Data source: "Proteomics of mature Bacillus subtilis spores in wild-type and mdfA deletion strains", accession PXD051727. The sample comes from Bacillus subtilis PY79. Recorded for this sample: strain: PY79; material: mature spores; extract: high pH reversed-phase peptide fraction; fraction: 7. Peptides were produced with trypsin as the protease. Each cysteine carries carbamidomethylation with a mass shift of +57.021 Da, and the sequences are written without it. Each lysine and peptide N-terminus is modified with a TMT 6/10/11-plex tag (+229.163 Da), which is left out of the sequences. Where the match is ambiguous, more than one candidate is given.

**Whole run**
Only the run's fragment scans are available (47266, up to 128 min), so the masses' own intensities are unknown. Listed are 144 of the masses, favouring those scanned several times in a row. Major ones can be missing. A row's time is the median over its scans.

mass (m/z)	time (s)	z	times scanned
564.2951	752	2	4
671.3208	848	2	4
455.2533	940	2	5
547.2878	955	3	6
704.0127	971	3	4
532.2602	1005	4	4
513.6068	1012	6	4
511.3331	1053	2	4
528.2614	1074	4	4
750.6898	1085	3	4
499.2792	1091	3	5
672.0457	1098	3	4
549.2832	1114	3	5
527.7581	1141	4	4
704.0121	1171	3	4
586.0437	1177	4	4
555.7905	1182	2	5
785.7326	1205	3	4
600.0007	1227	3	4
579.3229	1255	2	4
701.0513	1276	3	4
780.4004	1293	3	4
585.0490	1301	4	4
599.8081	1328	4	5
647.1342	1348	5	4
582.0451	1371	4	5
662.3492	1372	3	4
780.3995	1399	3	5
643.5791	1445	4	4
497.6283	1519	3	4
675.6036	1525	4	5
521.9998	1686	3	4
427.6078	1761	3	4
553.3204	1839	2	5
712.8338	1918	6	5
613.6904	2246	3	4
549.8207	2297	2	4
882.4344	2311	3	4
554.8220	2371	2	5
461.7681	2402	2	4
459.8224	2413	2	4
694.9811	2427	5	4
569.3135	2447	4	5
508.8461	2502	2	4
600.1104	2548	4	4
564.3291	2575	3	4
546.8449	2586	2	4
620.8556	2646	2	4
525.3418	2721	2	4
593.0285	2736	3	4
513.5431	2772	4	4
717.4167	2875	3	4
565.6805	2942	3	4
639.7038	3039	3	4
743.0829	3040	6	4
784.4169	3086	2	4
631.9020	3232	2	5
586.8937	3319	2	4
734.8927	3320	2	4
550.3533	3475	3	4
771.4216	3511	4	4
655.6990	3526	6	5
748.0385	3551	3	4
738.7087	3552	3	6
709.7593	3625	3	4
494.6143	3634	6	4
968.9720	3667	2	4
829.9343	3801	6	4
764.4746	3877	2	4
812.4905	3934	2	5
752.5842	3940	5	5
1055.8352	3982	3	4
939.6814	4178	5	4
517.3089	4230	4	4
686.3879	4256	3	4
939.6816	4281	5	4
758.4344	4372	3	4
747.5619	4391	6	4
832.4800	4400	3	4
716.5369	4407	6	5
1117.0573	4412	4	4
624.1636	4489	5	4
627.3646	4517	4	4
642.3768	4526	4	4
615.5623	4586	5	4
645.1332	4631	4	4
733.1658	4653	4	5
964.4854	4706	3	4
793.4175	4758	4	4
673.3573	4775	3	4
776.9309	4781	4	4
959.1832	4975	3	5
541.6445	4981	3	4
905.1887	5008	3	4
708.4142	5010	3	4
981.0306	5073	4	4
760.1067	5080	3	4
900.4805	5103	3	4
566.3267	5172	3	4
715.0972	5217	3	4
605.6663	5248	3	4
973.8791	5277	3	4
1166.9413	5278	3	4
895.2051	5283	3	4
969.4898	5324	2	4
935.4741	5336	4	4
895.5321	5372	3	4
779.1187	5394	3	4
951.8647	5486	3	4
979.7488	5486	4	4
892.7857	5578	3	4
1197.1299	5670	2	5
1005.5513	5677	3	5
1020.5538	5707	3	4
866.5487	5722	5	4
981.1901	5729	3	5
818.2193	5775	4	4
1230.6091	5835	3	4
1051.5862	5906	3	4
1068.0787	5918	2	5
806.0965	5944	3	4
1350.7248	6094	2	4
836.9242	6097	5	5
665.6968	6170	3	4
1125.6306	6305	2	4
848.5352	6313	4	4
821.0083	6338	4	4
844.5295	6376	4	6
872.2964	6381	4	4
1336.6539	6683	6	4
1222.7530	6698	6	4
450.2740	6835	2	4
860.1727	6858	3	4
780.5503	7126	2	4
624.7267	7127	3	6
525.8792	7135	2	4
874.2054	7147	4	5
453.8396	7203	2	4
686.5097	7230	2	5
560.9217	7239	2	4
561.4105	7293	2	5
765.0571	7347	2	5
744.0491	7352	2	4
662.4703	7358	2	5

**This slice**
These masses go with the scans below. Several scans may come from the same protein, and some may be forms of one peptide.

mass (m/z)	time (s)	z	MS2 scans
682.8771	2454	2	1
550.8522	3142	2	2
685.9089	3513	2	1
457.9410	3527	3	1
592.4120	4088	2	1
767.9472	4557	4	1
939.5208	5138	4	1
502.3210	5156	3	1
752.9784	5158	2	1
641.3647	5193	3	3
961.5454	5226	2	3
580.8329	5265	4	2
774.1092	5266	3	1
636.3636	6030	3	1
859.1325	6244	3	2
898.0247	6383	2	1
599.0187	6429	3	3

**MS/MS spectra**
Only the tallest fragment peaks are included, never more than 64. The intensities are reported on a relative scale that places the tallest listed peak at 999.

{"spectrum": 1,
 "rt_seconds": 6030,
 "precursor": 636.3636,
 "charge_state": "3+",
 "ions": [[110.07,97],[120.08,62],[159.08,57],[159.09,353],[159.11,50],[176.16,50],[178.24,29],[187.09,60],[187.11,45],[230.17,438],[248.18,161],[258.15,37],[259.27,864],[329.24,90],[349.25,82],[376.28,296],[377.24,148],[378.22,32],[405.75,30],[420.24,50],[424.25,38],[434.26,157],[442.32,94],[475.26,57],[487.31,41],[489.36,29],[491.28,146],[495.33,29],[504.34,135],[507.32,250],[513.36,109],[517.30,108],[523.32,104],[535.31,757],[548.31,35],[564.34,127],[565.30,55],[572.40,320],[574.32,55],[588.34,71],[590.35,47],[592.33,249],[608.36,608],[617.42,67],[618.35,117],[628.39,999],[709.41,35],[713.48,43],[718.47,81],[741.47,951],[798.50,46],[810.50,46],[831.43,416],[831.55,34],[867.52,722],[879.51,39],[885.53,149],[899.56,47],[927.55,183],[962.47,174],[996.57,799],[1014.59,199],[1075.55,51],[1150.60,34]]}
Possible peptides:
- MNIQDMILTLQK selected as M+1 (0.90)
Peak annotations: [(376.28, "y1+"), (504.34, "y2+"), (617.42, "y3+"), (718.47, "y4+"), (831.55, "y5+"), (475.26, "b2+"), (588.34, "b3+"), (831.43, "b5+"), (962.47, "b6+"), (1075.55, "b7+"), (487.31, "y2-NH3+"), (230.17, "cleaved tag")]

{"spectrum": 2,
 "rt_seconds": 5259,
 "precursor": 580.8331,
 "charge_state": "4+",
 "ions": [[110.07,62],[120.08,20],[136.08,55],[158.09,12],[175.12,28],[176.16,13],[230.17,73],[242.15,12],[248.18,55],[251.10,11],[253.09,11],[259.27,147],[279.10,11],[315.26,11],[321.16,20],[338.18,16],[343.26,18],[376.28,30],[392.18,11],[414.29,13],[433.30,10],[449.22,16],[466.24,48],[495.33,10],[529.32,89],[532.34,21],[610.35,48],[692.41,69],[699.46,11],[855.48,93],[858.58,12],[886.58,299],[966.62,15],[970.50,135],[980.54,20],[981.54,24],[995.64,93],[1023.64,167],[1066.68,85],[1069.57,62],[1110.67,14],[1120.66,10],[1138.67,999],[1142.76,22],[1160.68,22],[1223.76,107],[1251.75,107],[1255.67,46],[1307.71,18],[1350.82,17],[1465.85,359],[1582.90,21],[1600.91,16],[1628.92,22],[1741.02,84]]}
Possible peptides:
- LADKHDIVDYILQYR (0.99)
Peak annotations: [(175.12, "y1+"), (338.18, "y2+"), (466.24, "y3+"), (692.41, "y5+"), (855.48, "y6+"), (970.50, "y7+"), (1069.57, "y8+"), (343.26, "b1+"), (414.29, "b2+"), (529.32, "b3+"), (886.58, "b4+"), (1023.64, "b5+"), (1138.67, "b6+"), (1251.75, "b7+"), (1350.82, "b8+"), (1465.85, "b9+"), (1628.92, "b10+"), (158.09, "y1-NH3+"), (321.16, "y2-NH3+"), (449.22, "y3-NH3+"), (980.54, "y14-H2O++"), (1120.66, "b6-H2O+"), (315.26, "a1+"), (858.58, "a4+"), (995.64, "a5+"), (1110.67, "a6+"), (1223.76, "a7+"), (1600.91, "a10+"), (242.15, "int LQ"), (251.10, "int DY-CO"), (253.09, "int HD"), (279.10, "int DY"), (392.18, "int DYI"), (495.33, "int KH"), (610.35, "int DKH"), (110.07, "Imm-H"), (136.08, "Imm-Y"), (230.17, "cleaved tag")]

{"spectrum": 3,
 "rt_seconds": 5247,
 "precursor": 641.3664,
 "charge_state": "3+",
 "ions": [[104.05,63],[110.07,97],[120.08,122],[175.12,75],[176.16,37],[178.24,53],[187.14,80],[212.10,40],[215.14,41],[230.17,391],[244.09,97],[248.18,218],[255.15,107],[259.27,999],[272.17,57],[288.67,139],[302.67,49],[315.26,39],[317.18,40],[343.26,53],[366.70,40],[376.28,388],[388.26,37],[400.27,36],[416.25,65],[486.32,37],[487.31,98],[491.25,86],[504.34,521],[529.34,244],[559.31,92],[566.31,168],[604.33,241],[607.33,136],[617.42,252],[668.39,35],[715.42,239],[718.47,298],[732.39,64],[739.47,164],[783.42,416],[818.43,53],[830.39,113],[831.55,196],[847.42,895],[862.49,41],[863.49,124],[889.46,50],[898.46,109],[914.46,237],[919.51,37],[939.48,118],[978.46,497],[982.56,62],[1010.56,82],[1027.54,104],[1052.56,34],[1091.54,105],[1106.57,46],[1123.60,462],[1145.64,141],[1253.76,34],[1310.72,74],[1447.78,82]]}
Possible peptides:
- M[Oxidation]NIQDMILTLQK (0.99)
Peak annotations: [(376.28, "y1+"), (504.34, "y2+"), (617.42, "y3+"), (718.47, "y4+"), (831.55, "y5+"), (491.25, "b2+"), (604.33, "b3+"), (732.39, "b4+"), (847.42, "b5+"), (978.46, "b6+"), (1091.54, "b7+"), (486.32, "y2-H2O+"), (487.31, "y2-NH3+"), (529.34, "y7-H2O++"), (668.39, "b4-CH4SO+"), (783.42, "b5-CH4SO+"), (830.39, "b5-NH3+"), (914.46, "b6-CH4SO+"), (1027.54, "b7-CH4SO+"), (104.05, "Imm-M"), (230.17, "cleaved tag")]

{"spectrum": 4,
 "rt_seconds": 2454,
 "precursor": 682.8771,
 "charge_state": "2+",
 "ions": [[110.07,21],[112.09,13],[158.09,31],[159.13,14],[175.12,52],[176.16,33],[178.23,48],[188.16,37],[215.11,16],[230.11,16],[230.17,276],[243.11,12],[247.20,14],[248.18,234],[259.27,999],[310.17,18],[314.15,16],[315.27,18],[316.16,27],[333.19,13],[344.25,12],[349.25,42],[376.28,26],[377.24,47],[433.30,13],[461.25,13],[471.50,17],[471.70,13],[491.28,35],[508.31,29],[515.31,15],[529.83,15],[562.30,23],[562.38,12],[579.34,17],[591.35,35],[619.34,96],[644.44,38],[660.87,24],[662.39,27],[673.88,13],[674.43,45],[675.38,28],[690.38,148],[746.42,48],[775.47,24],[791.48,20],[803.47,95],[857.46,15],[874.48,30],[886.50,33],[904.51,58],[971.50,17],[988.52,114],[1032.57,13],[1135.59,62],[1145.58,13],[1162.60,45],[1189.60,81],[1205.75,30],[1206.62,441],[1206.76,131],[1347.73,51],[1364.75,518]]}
Possible peptides:
- FNQALTQTGR (0.99)
Peak annotations: [(175.12, "y1+"), (333.19, "y3+"), (461.25, "y4+"), (562.30, "y5+"), (675.38, "y6+"), (746.42, "y7+"), (874.48, "y8+"), (988.52, "y9+"), (377.24, "b1+"), (491.28, "b2+"), (619.34, "b3+"), (690.38, "b4+"), (803.47, "b5+"), (904.51, "b6+"), (1032.57, "b7+"), (158.09, "y1-NH3+"), (215.11, "y2-NH3+"), (316.16, "y3-NH3+"), (857.46, "y8-NH3+"), (971.50, "y9-NH3+"), (886.50, "b6-H2O+"), (349.25, "a1+"), (591.35, "a3+"), (662.39, "a4+"), (775.47, "a5+"), (673.88, "precursor-H2O++"), (1364.75, "precursor+"), (314.15, "int NQA"), (112.09, "Imm-R-NH3"), (230.17, "cleaved tag")]

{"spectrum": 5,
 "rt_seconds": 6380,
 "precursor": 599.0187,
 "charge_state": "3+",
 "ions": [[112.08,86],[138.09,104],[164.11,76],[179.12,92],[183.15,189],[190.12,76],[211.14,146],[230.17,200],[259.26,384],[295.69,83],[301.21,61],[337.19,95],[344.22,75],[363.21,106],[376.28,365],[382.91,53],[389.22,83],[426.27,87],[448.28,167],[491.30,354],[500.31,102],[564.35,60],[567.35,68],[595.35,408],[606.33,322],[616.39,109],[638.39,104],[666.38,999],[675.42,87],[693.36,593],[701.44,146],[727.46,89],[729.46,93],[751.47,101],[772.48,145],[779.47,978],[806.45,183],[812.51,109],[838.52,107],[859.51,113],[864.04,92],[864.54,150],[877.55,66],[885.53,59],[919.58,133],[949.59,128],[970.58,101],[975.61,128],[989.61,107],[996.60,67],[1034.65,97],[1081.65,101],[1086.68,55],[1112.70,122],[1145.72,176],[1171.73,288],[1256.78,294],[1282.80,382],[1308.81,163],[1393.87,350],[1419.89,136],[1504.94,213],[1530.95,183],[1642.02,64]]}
Possible peptides:
- AFFALPLLSN[Deamidated]DK (0.99)
Peak annotations: [(376.28, "y1+"), (491.30, "y2+"), (606.33, "y3+"), (693.36, "y4+"), (806.45, "y5+"), (301.21, "b1+"), (448.28, "b2+"), (595.35, "b3+"), (666.38, "b4+"), (779.47, "b5+"), (989.61, "b7+"), (567.35, "a3+"), (638.39, "a4+"), (751.47, "a5+"), (183.15, "int LP-CO"), (211.14, "int LP"), (230.17, "cleaved tag")]

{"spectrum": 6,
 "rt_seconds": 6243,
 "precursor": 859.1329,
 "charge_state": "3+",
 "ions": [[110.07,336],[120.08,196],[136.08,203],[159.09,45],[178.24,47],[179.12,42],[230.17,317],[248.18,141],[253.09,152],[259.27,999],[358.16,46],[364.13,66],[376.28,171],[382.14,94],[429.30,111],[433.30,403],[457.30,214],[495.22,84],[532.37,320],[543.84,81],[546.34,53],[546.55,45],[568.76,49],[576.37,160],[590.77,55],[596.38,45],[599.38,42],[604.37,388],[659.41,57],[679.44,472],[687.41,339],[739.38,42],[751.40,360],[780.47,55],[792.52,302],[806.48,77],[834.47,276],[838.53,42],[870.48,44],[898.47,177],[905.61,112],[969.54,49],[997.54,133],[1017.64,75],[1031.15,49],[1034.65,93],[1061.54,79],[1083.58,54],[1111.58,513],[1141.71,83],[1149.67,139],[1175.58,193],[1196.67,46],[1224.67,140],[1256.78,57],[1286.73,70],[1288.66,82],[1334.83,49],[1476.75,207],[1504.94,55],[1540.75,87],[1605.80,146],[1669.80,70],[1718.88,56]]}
Possible peptides: no confident match
A peptide near this m/z would explain some peaks: GGIFM[Oxidation]FYNIHDELLFVGK, charge 3, m/z 858.80; its peaks: y1+ 376.28, y2+ 433.30, b3+ 457.30, y3+ 532.37, b4+ 604.37, y4+ 679.44, b5+ 751.40, y5+ 792.52, b6+ 898.47, y6+ 905.61, y7+ 1034.65, b7+ 1061.54, y8+ 1149.67, b8+ 1175.58, y9+ 1286.73, b9+ 1288.66, b11+ 1540.75, b12+ 1669.80

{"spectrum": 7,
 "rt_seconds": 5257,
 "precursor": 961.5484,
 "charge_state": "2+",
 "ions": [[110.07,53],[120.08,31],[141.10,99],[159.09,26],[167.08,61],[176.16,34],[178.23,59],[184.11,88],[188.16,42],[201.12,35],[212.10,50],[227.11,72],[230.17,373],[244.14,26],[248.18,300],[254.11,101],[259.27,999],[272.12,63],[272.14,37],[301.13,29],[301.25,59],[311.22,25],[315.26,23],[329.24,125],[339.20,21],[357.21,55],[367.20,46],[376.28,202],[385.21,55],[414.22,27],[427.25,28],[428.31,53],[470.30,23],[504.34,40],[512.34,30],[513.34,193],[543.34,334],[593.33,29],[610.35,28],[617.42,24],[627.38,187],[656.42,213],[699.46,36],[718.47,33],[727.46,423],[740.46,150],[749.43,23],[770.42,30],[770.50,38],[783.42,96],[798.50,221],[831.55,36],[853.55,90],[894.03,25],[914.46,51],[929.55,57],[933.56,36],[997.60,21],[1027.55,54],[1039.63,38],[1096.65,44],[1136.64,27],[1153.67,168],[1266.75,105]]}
Same neutral mass as scan 3, at another charge and at about the same time. The peaks in common include that scan's y1+, y2+, y3+, y4+ and y5+.
Possible peptides:
- M[Oxidation]NIQDMILTLQK (0.65)
- MNIQDM[Oxidation]ILTLQK (0.20)
Peak annotations, taking the likeliest candidate: [(376.28, "y1+"), (504.34, "y2+"), (617.42, "y3+"), (718.47, "y4+"), (831.55, "y5+"), (427.25, "b2-CH4SO+"), (783.42, "b5-CH4SO+"), (914.46, "b6-CH4SO+"), (1027.55, "b7-CH4SO+"), (929.55, "precursor-CH4SO++"), (230.17, "cleaved tag")]

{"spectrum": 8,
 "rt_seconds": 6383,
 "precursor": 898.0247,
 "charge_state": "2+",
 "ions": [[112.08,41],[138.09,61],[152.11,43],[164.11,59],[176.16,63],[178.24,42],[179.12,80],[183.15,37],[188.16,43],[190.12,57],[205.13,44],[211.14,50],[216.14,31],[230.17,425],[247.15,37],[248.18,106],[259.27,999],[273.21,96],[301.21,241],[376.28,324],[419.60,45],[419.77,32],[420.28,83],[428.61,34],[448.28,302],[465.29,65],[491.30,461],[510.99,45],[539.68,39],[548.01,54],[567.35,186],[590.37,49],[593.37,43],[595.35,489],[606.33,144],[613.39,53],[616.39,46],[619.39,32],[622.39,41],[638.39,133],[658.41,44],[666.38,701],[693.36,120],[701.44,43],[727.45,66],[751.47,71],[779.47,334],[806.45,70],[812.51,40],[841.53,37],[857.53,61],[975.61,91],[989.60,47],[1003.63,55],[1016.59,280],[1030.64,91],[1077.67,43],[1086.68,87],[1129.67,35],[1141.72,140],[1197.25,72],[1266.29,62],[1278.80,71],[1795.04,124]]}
Same neutral mass as scan 5, in a different charge state and at about the same time. Shared peaks include scan 5's b4+, b5+, b7+, y1+, y2+, y3+, y4+ and y5+.
Possible peptides:
- AFFALPLLSN[Deamidated]DK (0.99)
Peak annotations: [(376.28, "y1+"), (491.30, "y2+"), (606.33, "y3+"), (693.36, "y4+"), (806.45, "y5+"), (1016.59, "y7+"), (1129.67, "y8+"), (301.21, "b1+"), (448.28, "b2+"), (595.35, "b3+"), (666.38, "b4+"), (779.47, "b5+"), (989.60, "b7+"), (273.21, "a1+"), (420.28, "a2+"), (567.35, "a3+"), (638.39, "a4+"), (751.47, "a5+"), (1795.04, "precursor+"), (183.15, "int LP-CO"), (211.14, "int LP"), (230.17, "cleaved tag")]

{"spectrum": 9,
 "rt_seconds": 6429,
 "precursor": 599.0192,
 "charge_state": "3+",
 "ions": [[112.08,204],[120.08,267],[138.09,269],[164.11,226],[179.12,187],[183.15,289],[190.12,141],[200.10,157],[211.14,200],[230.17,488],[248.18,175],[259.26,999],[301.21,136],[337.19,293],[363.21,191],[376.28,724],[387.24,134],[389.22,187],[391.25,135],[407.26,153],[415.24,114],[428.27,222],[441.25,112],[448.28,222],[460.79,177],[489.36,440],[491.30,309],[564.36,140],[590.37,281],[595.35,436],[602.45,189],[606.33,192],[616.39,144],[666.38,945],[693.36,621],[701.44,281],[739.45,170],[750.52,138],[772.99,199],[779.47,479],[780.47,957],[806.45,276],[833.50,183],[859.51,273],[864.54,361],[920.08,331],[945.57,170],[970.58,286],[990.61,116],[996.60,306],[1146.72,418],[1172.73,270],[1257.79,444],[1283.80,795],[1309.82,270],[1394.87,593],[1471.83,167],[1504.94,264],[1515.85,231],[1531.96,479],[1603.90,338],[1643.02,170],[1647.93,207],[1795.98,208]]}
The same neutral mass as scan 8, at another charge. Recurring here: that scan's b3+, b4+, b5+, y1+, y2+, y3+, y4+ and y5+.
Possible peptides:
- AFFALPLLSN[Deamidated]DK (0.99)
Peak annotations: [(376.28, "y1+"), (491.30, "y2+"), (606.33, "y3+"), (693.36, "y4+"), (806.45, "y5+"), (301.21, "b1+"), (448.28, "b2+"), (595.35, "b3+"), (666.38, "b4+"), (779.47, "b5+"), (120.08, "Imm-F"), (230.17, "cleaved tag")]

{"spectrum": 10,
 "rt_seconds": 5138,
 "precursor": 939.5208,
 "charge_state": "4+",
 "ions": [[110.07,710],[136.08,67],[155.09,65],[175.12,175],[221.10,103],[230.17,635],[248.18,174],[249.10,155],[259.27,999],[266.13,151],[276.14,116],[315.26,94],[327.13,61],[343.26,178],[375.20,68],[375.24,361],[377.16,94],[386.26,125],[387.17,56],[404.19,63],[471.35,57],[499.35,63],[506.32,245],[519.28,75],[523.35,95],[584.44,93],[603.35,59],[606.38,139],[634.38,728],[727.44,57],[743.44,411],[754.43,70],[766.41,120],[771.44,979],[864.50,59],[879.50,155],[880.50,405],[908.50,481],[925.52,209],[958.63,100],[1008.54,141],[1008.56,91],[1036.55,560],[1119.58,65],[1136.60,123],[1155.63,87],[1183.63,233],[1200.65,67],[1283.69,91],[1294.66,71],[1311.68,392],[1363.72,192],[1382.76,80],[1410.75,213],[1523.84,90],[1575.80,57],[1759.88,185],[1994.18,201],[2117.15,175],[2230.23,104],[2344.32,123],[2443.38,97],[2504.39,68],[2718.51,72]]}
Possible peptides:
- LYQHHQFQVIIKPSPDNIQELYLDSLR selected as M+2 (0.99)
Peak annotations: [(175.12, "y1+"), (375.24, "y3+"), (603.35, "y5+"), (766.41, "y6+"), (879.50, "y7+"), (1008.54, "y8+"), (1136.60, "y9+"), (1363.72, "y11+"), (1575.80, "y13+"), (1759.88, "y15+"), (2117.15, "y16+"), (2230.23, "y17+"), (343.26, "b1+"), (506.32, "b2+"), (634.38, "b3+"), (771.44, "b4+"), (908.50, "b5+"), (1036.55, "b6+"), (1183.63, "b7+"), (1311.68, "b8+"), (1410.75, "b9+"), (1523.84, "b10+"), (1994.18, "b12+"), (2504.39, "b17+"), (1119.58, "y9-NH3+"), (1294.66, "b8-NH3+"), (315.26, "a1+"), (606.38, "a3+"), (743.44, "a4+"), (880.50, "a5+"), (1008.56, "a6+"), (1155.63, "a7+"), (1283.69, "a8+"), (1382.76, "a9+"), (266.13, "int QH"), (276.14, "int QF"), (327.13, "int PDN"), (375.20, "int FQV"), (404.19, "int QFQ"), (471.35, "int IK"), (519.28, "int ELYL"), (584.44, "int IIK"), (110.07, "Imm-H"), (136.08, "Imm-Y"), (230.17, "cleaved tag")]

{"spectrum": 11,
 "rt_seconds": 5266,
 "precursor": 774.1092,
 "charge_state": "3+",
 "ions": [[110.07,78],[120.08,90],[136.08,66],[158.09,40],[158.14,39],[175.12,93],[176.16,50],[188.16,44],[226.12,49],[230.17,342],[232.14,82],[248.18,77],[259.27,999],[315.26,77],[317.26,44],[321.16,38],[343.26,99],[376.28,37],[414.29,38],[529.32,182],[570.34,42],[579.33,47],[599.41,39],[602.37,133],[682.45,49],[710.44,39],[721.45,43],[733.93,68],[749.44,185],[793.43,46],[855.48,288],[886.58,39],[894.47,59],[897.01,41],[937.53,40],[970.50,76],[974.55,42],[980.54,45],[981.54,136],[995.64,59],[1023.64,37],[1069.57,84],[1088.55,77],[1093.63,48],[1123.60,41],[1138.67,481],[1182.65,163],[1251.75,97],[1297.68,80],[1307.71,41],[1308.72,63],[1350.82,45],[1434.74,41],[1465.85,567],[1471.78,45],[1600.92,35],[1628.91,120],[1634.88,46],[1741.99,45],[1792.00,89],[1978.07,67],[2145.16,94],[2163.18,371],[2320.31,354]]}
The same neutral mass as scan 2, at another charge and at about the same time. Recurring here: scan 2's b7+, b8+, b9+, b10+, y1+, y6+, y7+ and y8+.
Possible peptides:
- LADKHDIVDYILQYR (0.99)
Peak annotations: [(175.12, "y1+"), (579.33, "y4+"), (855.48, "y6+"), (970.50, "y7+"), (1069.57, "y8+"), (1182.65, "y9+"), (1297.68, "y10+"), (1434.74, "y11+"), (1792.00, "y12+"), (1978.07, "y14+"), (343.26, "b1+"), (414.29, "b2+"), (529.32, "b3+"), (886.58, "b4+"), (1023.64, "b5+"), (1138.67, "b6+"), (1251.75, "b7+"), (1350.82, "b8+"), (1465.85, "b9+"), (1628.91, "b10+"), (1741.99, "b11+"), (158.09, "y1-NH3+"), (321.16, "y2-NH3+"), (980.54, "y14-H2O++"), (315.26, "a1+"), (995.64, "a5+"), (1600.92, "a10+"), (2320.31, "precursor+"), (110.07, "Imm-H"), (136.08, "Imm-Y"), (230.17, "cleaved tag")]

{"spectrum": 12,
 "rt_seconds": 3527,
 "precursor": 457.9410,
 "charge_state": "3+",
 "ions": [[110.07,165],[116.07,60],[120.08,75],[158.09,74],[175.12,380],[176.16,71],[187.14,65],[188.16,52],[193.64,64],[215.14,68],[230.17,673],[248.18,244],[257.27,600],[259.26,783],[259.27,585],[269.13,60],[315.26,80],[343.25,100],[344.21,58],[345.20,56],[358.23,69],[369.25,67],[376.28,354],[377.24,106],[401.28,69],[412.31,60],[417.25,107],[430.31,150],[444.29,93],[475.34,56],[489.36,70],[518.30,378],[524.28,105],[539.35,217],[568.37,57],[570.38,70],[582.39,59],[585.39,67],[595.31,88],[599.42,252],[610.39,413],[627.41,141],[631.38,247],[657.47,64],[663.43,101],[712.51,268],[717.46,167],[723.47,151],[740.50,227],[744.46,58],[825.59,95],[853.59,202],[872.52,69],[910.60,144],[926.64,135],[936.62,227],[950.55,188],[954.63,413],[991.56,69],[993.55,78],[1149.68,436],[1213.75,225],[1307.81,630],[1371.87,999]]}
Possible peptides:
- FM[Oxidation]AITSVK selected as M+1 (0.75)
Peak annotations: [(376.28, "y1+"), (475.34, "y2+"), (663.43, "y4+"), (377.24, "b1+"), (524.28, "b2+"), (595.31, "b3+"), (120.08, "Imm-F"), (230.17, "cleaved tag")]

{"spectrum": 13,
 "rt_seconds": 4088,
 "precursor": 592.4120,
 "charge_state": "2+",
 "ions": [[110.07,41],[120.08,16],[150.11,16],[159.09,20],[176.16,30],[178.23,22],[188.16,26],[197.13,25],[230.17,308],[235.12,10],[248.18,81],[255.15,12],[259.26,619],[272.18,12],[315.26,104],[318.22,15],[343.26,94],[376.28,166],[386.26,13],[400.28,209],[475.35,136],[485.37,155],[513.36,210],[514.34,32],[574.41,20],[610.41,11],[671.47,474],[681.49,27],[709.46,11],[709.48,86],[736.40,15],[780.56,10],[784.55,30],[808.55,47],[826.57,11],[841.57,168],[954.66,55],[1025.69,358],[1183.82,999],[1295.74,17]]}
Possible peptides:
- IGLPVVK (0.99)
Peak annotations: [(376.28, "y1+"), (475.35, "y2+"), (574.41, "y3+"), (671.47, "y4+"), (784.55, "y5+"), (841.57, "y6+"), (343.26, "b1+"), (400.28, "b2+"), (513.36, "b3+"), (610.41, "b4+"), (709.48, "b5+"), (808.55, "b6+"), (315.26, "a1+"), (485.37, "a3+"), (681.49, "a5+"), (780.56, "a6+"), (1183.82, "precursor+"), (197.13, "int PV"), (230.17, "cleaved tag")]

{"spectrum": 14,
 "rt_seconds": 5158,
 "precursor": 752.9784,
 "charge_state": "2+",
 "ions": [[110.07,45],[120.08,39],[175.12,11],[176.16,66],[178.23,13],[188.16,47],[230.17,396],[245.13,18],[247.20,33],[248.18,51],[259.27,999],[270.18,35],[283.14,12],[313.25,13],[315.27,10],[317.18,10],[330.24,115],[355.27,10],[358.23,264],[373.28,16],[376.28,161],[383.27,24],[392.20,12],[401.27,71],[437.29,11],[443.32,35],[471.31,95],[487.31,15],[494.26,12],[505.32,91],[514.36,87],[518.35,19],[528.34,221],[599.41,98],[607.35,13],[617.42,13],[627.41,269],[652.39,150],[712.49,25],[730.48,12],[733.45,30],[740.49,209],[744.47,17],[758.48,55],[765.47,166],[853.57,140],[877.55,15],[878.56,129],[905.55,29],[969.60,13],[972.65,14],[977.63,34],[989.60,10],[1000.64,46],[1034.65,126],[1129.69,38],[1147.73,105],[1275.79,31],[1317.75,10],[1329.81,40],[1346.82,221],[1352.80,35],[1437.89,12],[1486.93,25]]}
Possible peptides:
- QLGVILFEK (0.99)
Peak annotations: [(376.28, "y1+"), (505.32, "y2+"), (652.39, "y3+"), (765.47, "y4+"), (878.56, "y5+"), (977.63, "y6+"), (1034.65, "y7+"), (1147.73, "y8+"), (358.23, "b1+"), (471.31, "b2+"), (528.34, "b3+"), (627.41, "b4+"), (740.49, "b5+"), (853.57, "b6+"), (1000.64, "b7+"), (1129.69, "b8+"), (487.31, "y2-H2O+"), (330.24, "a1+"), (443.32, "a2+"), (599.41, "a4+"), (712.49, "a5+"), (972.65, "a7+"), (744.47, "precursor-NH3++"), (270.18, "int LGV"), (383.27, "int LGVI"), (120.08, "Imm-F"), (230.17, "cleaved tag")]

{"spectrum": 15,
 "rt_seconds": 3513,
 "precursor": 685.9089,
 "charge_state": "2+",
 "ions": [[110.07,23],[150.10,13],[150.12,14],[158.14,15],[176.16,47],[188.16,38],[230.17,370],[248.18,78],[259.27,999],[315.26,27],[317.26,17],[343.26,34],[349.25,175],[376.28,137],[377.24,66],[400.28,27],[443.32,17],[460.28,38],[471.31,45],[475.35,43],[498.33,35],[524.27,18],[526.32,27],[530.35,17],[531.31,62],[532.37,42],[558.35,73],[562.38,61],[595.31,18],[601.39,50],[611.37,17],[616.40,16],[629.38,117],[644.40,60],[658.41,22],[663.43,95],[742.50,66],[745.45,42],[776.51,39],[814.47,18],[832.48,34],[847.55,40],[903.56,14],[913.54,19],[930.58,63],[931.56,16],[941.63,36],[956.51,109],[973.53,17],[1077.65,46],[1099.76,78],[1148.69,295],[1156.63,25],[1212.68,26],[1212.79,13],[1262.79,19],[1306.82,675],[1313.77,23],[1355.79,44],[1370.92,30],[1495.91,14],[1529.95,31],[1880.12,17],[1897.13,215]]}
Possible peptides:
- FM[Oxidation]AITSVK (0.90)
Peak annotations: [(376.28, "y1+"), (475.35, "y2+"), (562.38, "y3+"), (663.43, "y4+"), (776.51, "y5+"), (847.55, "y6+"), (377.24, "b1+"), (524.27, "b2+"), (595.31, "b3+"), (930.58, "y7-CH4SO+"), (460.28, "b2-CH4SO+"), (531.31, "b3-CH4SO+"), (644.40, "b4-CH4SO+"), (745.45, "b5-CH4SO+"), (832.48, "b6-CH4SO+"), (349.25, "a1+"), (230.17, "cleaved tag")]

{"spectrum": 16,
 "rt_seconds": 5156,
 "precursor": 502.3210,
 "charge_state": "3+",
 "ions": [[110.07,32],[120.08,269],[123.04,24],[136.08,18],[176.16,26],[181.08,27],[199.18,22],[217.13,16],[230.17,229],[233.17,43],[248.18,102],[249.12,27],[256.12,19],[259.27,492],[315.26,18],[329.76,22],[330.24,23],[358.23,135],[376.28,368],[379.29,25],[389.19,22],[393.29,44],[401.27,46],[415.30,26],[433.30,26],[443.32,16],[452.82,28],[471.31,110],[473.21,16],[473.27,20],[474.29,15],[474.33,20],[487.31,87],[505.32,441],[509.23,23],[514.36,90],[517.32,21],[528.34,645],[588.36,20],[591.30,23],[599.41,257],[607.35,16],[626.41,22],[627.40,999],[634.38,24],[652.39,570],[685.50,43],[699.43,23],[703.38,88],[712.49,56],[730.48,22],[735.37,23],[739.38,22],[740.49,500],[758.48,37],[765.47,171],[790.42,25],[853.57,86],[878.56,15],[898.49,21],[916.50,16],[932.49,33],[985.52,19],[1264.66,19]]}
Same neutral mass as scan 14, at another charge and at about the same time. Shared peaks include scan 14's b4+, b5+, b6+, y1+, y2+, y3+, y4+ and y5+.
Possible peptides:
- QLGVILFEK (0.99)
Peak annotations: [(376.28, "y1+"), (505.32, "y2+"), (652.39, "y3+"), (765.47, "y4+"), (878.56, "y5+"), (358.23, "b1+"), (471.31, "b2+"), (528.34, "b3+"), (627.40, "b4+"), (740.49, "b5+"), (853.57, "b6+"), (487.31, "y2-H2O+"), (634.38, "y3-H2O+"), (330.24, "a1+"), (443.32, "a2+"), (599.41, "a4+"), (712.49, "a5+"), (120.08, "Imm-F"), (230.17, "cleaved tag")]

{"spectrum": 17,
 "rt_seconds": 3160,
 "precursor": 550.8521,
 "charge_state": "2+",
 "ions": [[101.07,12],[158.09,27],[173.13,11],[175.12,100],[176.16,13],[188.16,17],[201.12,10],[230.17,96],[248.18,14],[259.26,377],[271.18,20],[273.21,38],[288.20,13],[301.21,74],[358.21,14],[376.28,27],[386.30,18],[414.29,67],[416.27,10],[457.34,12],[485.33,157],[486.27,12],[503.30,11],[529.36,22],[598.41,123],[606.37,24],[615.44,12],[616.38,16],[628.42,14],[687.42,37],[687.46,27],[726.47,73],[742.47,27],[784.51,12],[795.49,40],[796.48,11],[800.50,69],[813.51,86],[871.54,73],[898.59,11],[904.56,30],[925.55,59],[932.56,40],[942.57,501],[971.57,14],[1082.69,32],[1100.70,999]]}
Possible peptides:
- ALAIQSLR (0.99)
Peak annotations: [(175.12, "y1+"), (288.20, "y2+"), (503.30, "y4+"), (616.38, "y5+"), (687.42, "y6+"), (800.50, "y7+"), (301.21, "b1+"), (414.29, "b2+"), (485.33, "b3+"), (598.41, "b4+"), (726.47, "b5+"), (813.51, "b6+"), (158.09, "y1-NH3+"), (271.18, "y2-NH3+"), (358.21, "y3-NH3+"), (486.27, "y4-NH3+"), (795.49, "b6-H2O+"), (796.48, "b6-NH3+"), (273.21, "a1+"), (386.30, "a2+"), (457.34, "a3+"), (1100.70, "precursor+"), (101.07, "Imm-Q"), (230.17, "cleaved tag")]
Probable second peptide in the scan: SVIVNALR, charge 2, m/z 550.85; its peaks: b2+ 416.27, b3+ 529.36, b4+ 628.42, b5+ 742.47, y7+ 784.51

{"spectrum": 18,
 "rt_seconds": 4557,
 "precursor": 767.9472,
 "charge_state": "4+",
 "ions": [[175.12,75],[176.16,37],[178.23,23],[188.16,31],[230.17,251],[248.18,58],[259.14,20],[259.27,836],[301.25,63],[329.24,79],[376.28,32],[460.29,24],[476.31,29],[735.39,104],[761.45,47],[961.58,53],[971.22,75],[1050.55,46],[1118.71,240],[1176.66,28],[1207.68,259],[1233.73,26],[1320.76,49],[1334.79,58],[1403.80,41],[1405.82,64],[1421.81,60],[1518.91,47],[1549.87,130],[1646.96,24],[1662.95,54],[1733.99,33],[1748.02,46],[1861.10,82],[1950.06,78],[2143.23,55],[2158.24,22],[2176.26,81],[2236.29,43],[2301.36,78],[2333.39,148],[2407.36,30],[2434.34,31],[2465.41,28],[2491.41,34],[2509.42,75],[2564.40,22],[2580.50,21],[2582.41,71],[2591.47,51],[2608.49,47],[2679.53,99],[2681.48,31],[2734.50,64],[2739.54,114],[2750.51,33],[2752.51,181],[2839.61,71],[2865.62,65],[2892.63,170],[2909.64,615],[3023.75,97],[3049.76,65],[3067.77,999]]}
Possible peptides:
- VFSGDKDLTQLATDKTTVAITR selected as M+1 (0.99)
Peak annotations: [(175.12, "y1+"), (460.29, "y4+"), (761.45, "y7+"), (1118.71, "y8+"), (1233.73, "y9+"), (1334.79, "y10+"), (1405.82, "y11+"), (1518.91, "y12+"), (1646.96, "y13+"), (1748.02, "y14+"), (1861.10, "y15+"), (2333.39, "y17+"), (2739.54, "y21+"), (329.24, "b1+"), (476.31, "b2+"), (735.39, "b5+"), (1207.68, "b7+"), (1320.76, "b8+"), (1421.81, "b9+"), (1549.87, "b10+"), (1662.95, "b11+"), (1733.99, "b12+"), (1950.06, "b14+"), (2509.42, "b17+"), (2608.49, "b18+"), (2679.53, "b19+"), (259.14, "y2-NH3+"), (1403.80, "b9-H2O+"), (2491.41, "b17-H2O+"), (2591.47, "b18-NH3+"), (301.25, "a1+"), (2580.50, "a18+"), (3067.77, "precursor+"), (230.17, "cleaved tag")]

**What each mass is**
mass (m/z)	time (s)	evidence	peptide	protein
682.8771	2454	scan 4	FNQALTQTGR	polA
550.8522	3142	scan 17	ALAIQSLR	polA
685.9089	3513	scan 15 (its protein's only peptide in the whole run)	FM[Oxidation]AITSVK	putP (rests on one peptide)
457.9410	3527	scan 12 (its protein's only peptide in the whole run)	FM[Oxidation]AITSVK selected as M+1 (uncertain)	putP, if the peptide is right (rests on one peptide)
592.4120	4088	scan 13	IGLPVVK	polA
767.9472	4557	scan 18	VFSGDKDLTQLATDKTTVAITR selected as M+1	polA
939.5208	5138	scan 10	LYQHHQFQVIIKPSPDNIQELYLDSLR selected as M+2	glyQ
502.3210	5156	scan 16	QLGVILFEK	polA
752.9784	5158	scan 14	QLGVILFEK	polA
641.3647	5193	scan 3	M[Oxidation]NIQDMILTLQK	glyQ
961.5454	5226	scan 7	M[Oxidation]NIQDMILTLQK (site uncertain)	glyQ
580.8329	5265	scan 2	LADKHDIVDYILQYR	polA
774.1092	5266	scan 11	LADKHDIVDYILQYR	polA
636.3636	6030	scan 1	MNIQDMILTLQK selected as M+1	glyQ
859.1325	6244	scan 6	unlabelled	-
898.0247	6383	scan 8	AFFALPLLSN[Deamidated]DK	polA
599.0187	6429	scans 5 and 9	AFFALPLLSN[Deamidated]DK	polA

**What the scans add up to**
- Scans 1, 3, 7 and 10: 2 peptides of Glycine--tRNA ligase alpha subunit (glyQ, P54380). These scans cover residues 1-12 and 71-97 of its 295 residues.
- Scans 2, 4, 5, 8, 9, 11, 13, 14, 16, 17 and 18: 7 peptides of DNA polymerase I (polA, O34996). These scans cover residues 19-30, 132-153, 455-462, 537-552, 568-582 and 610-619 of its 880 residues.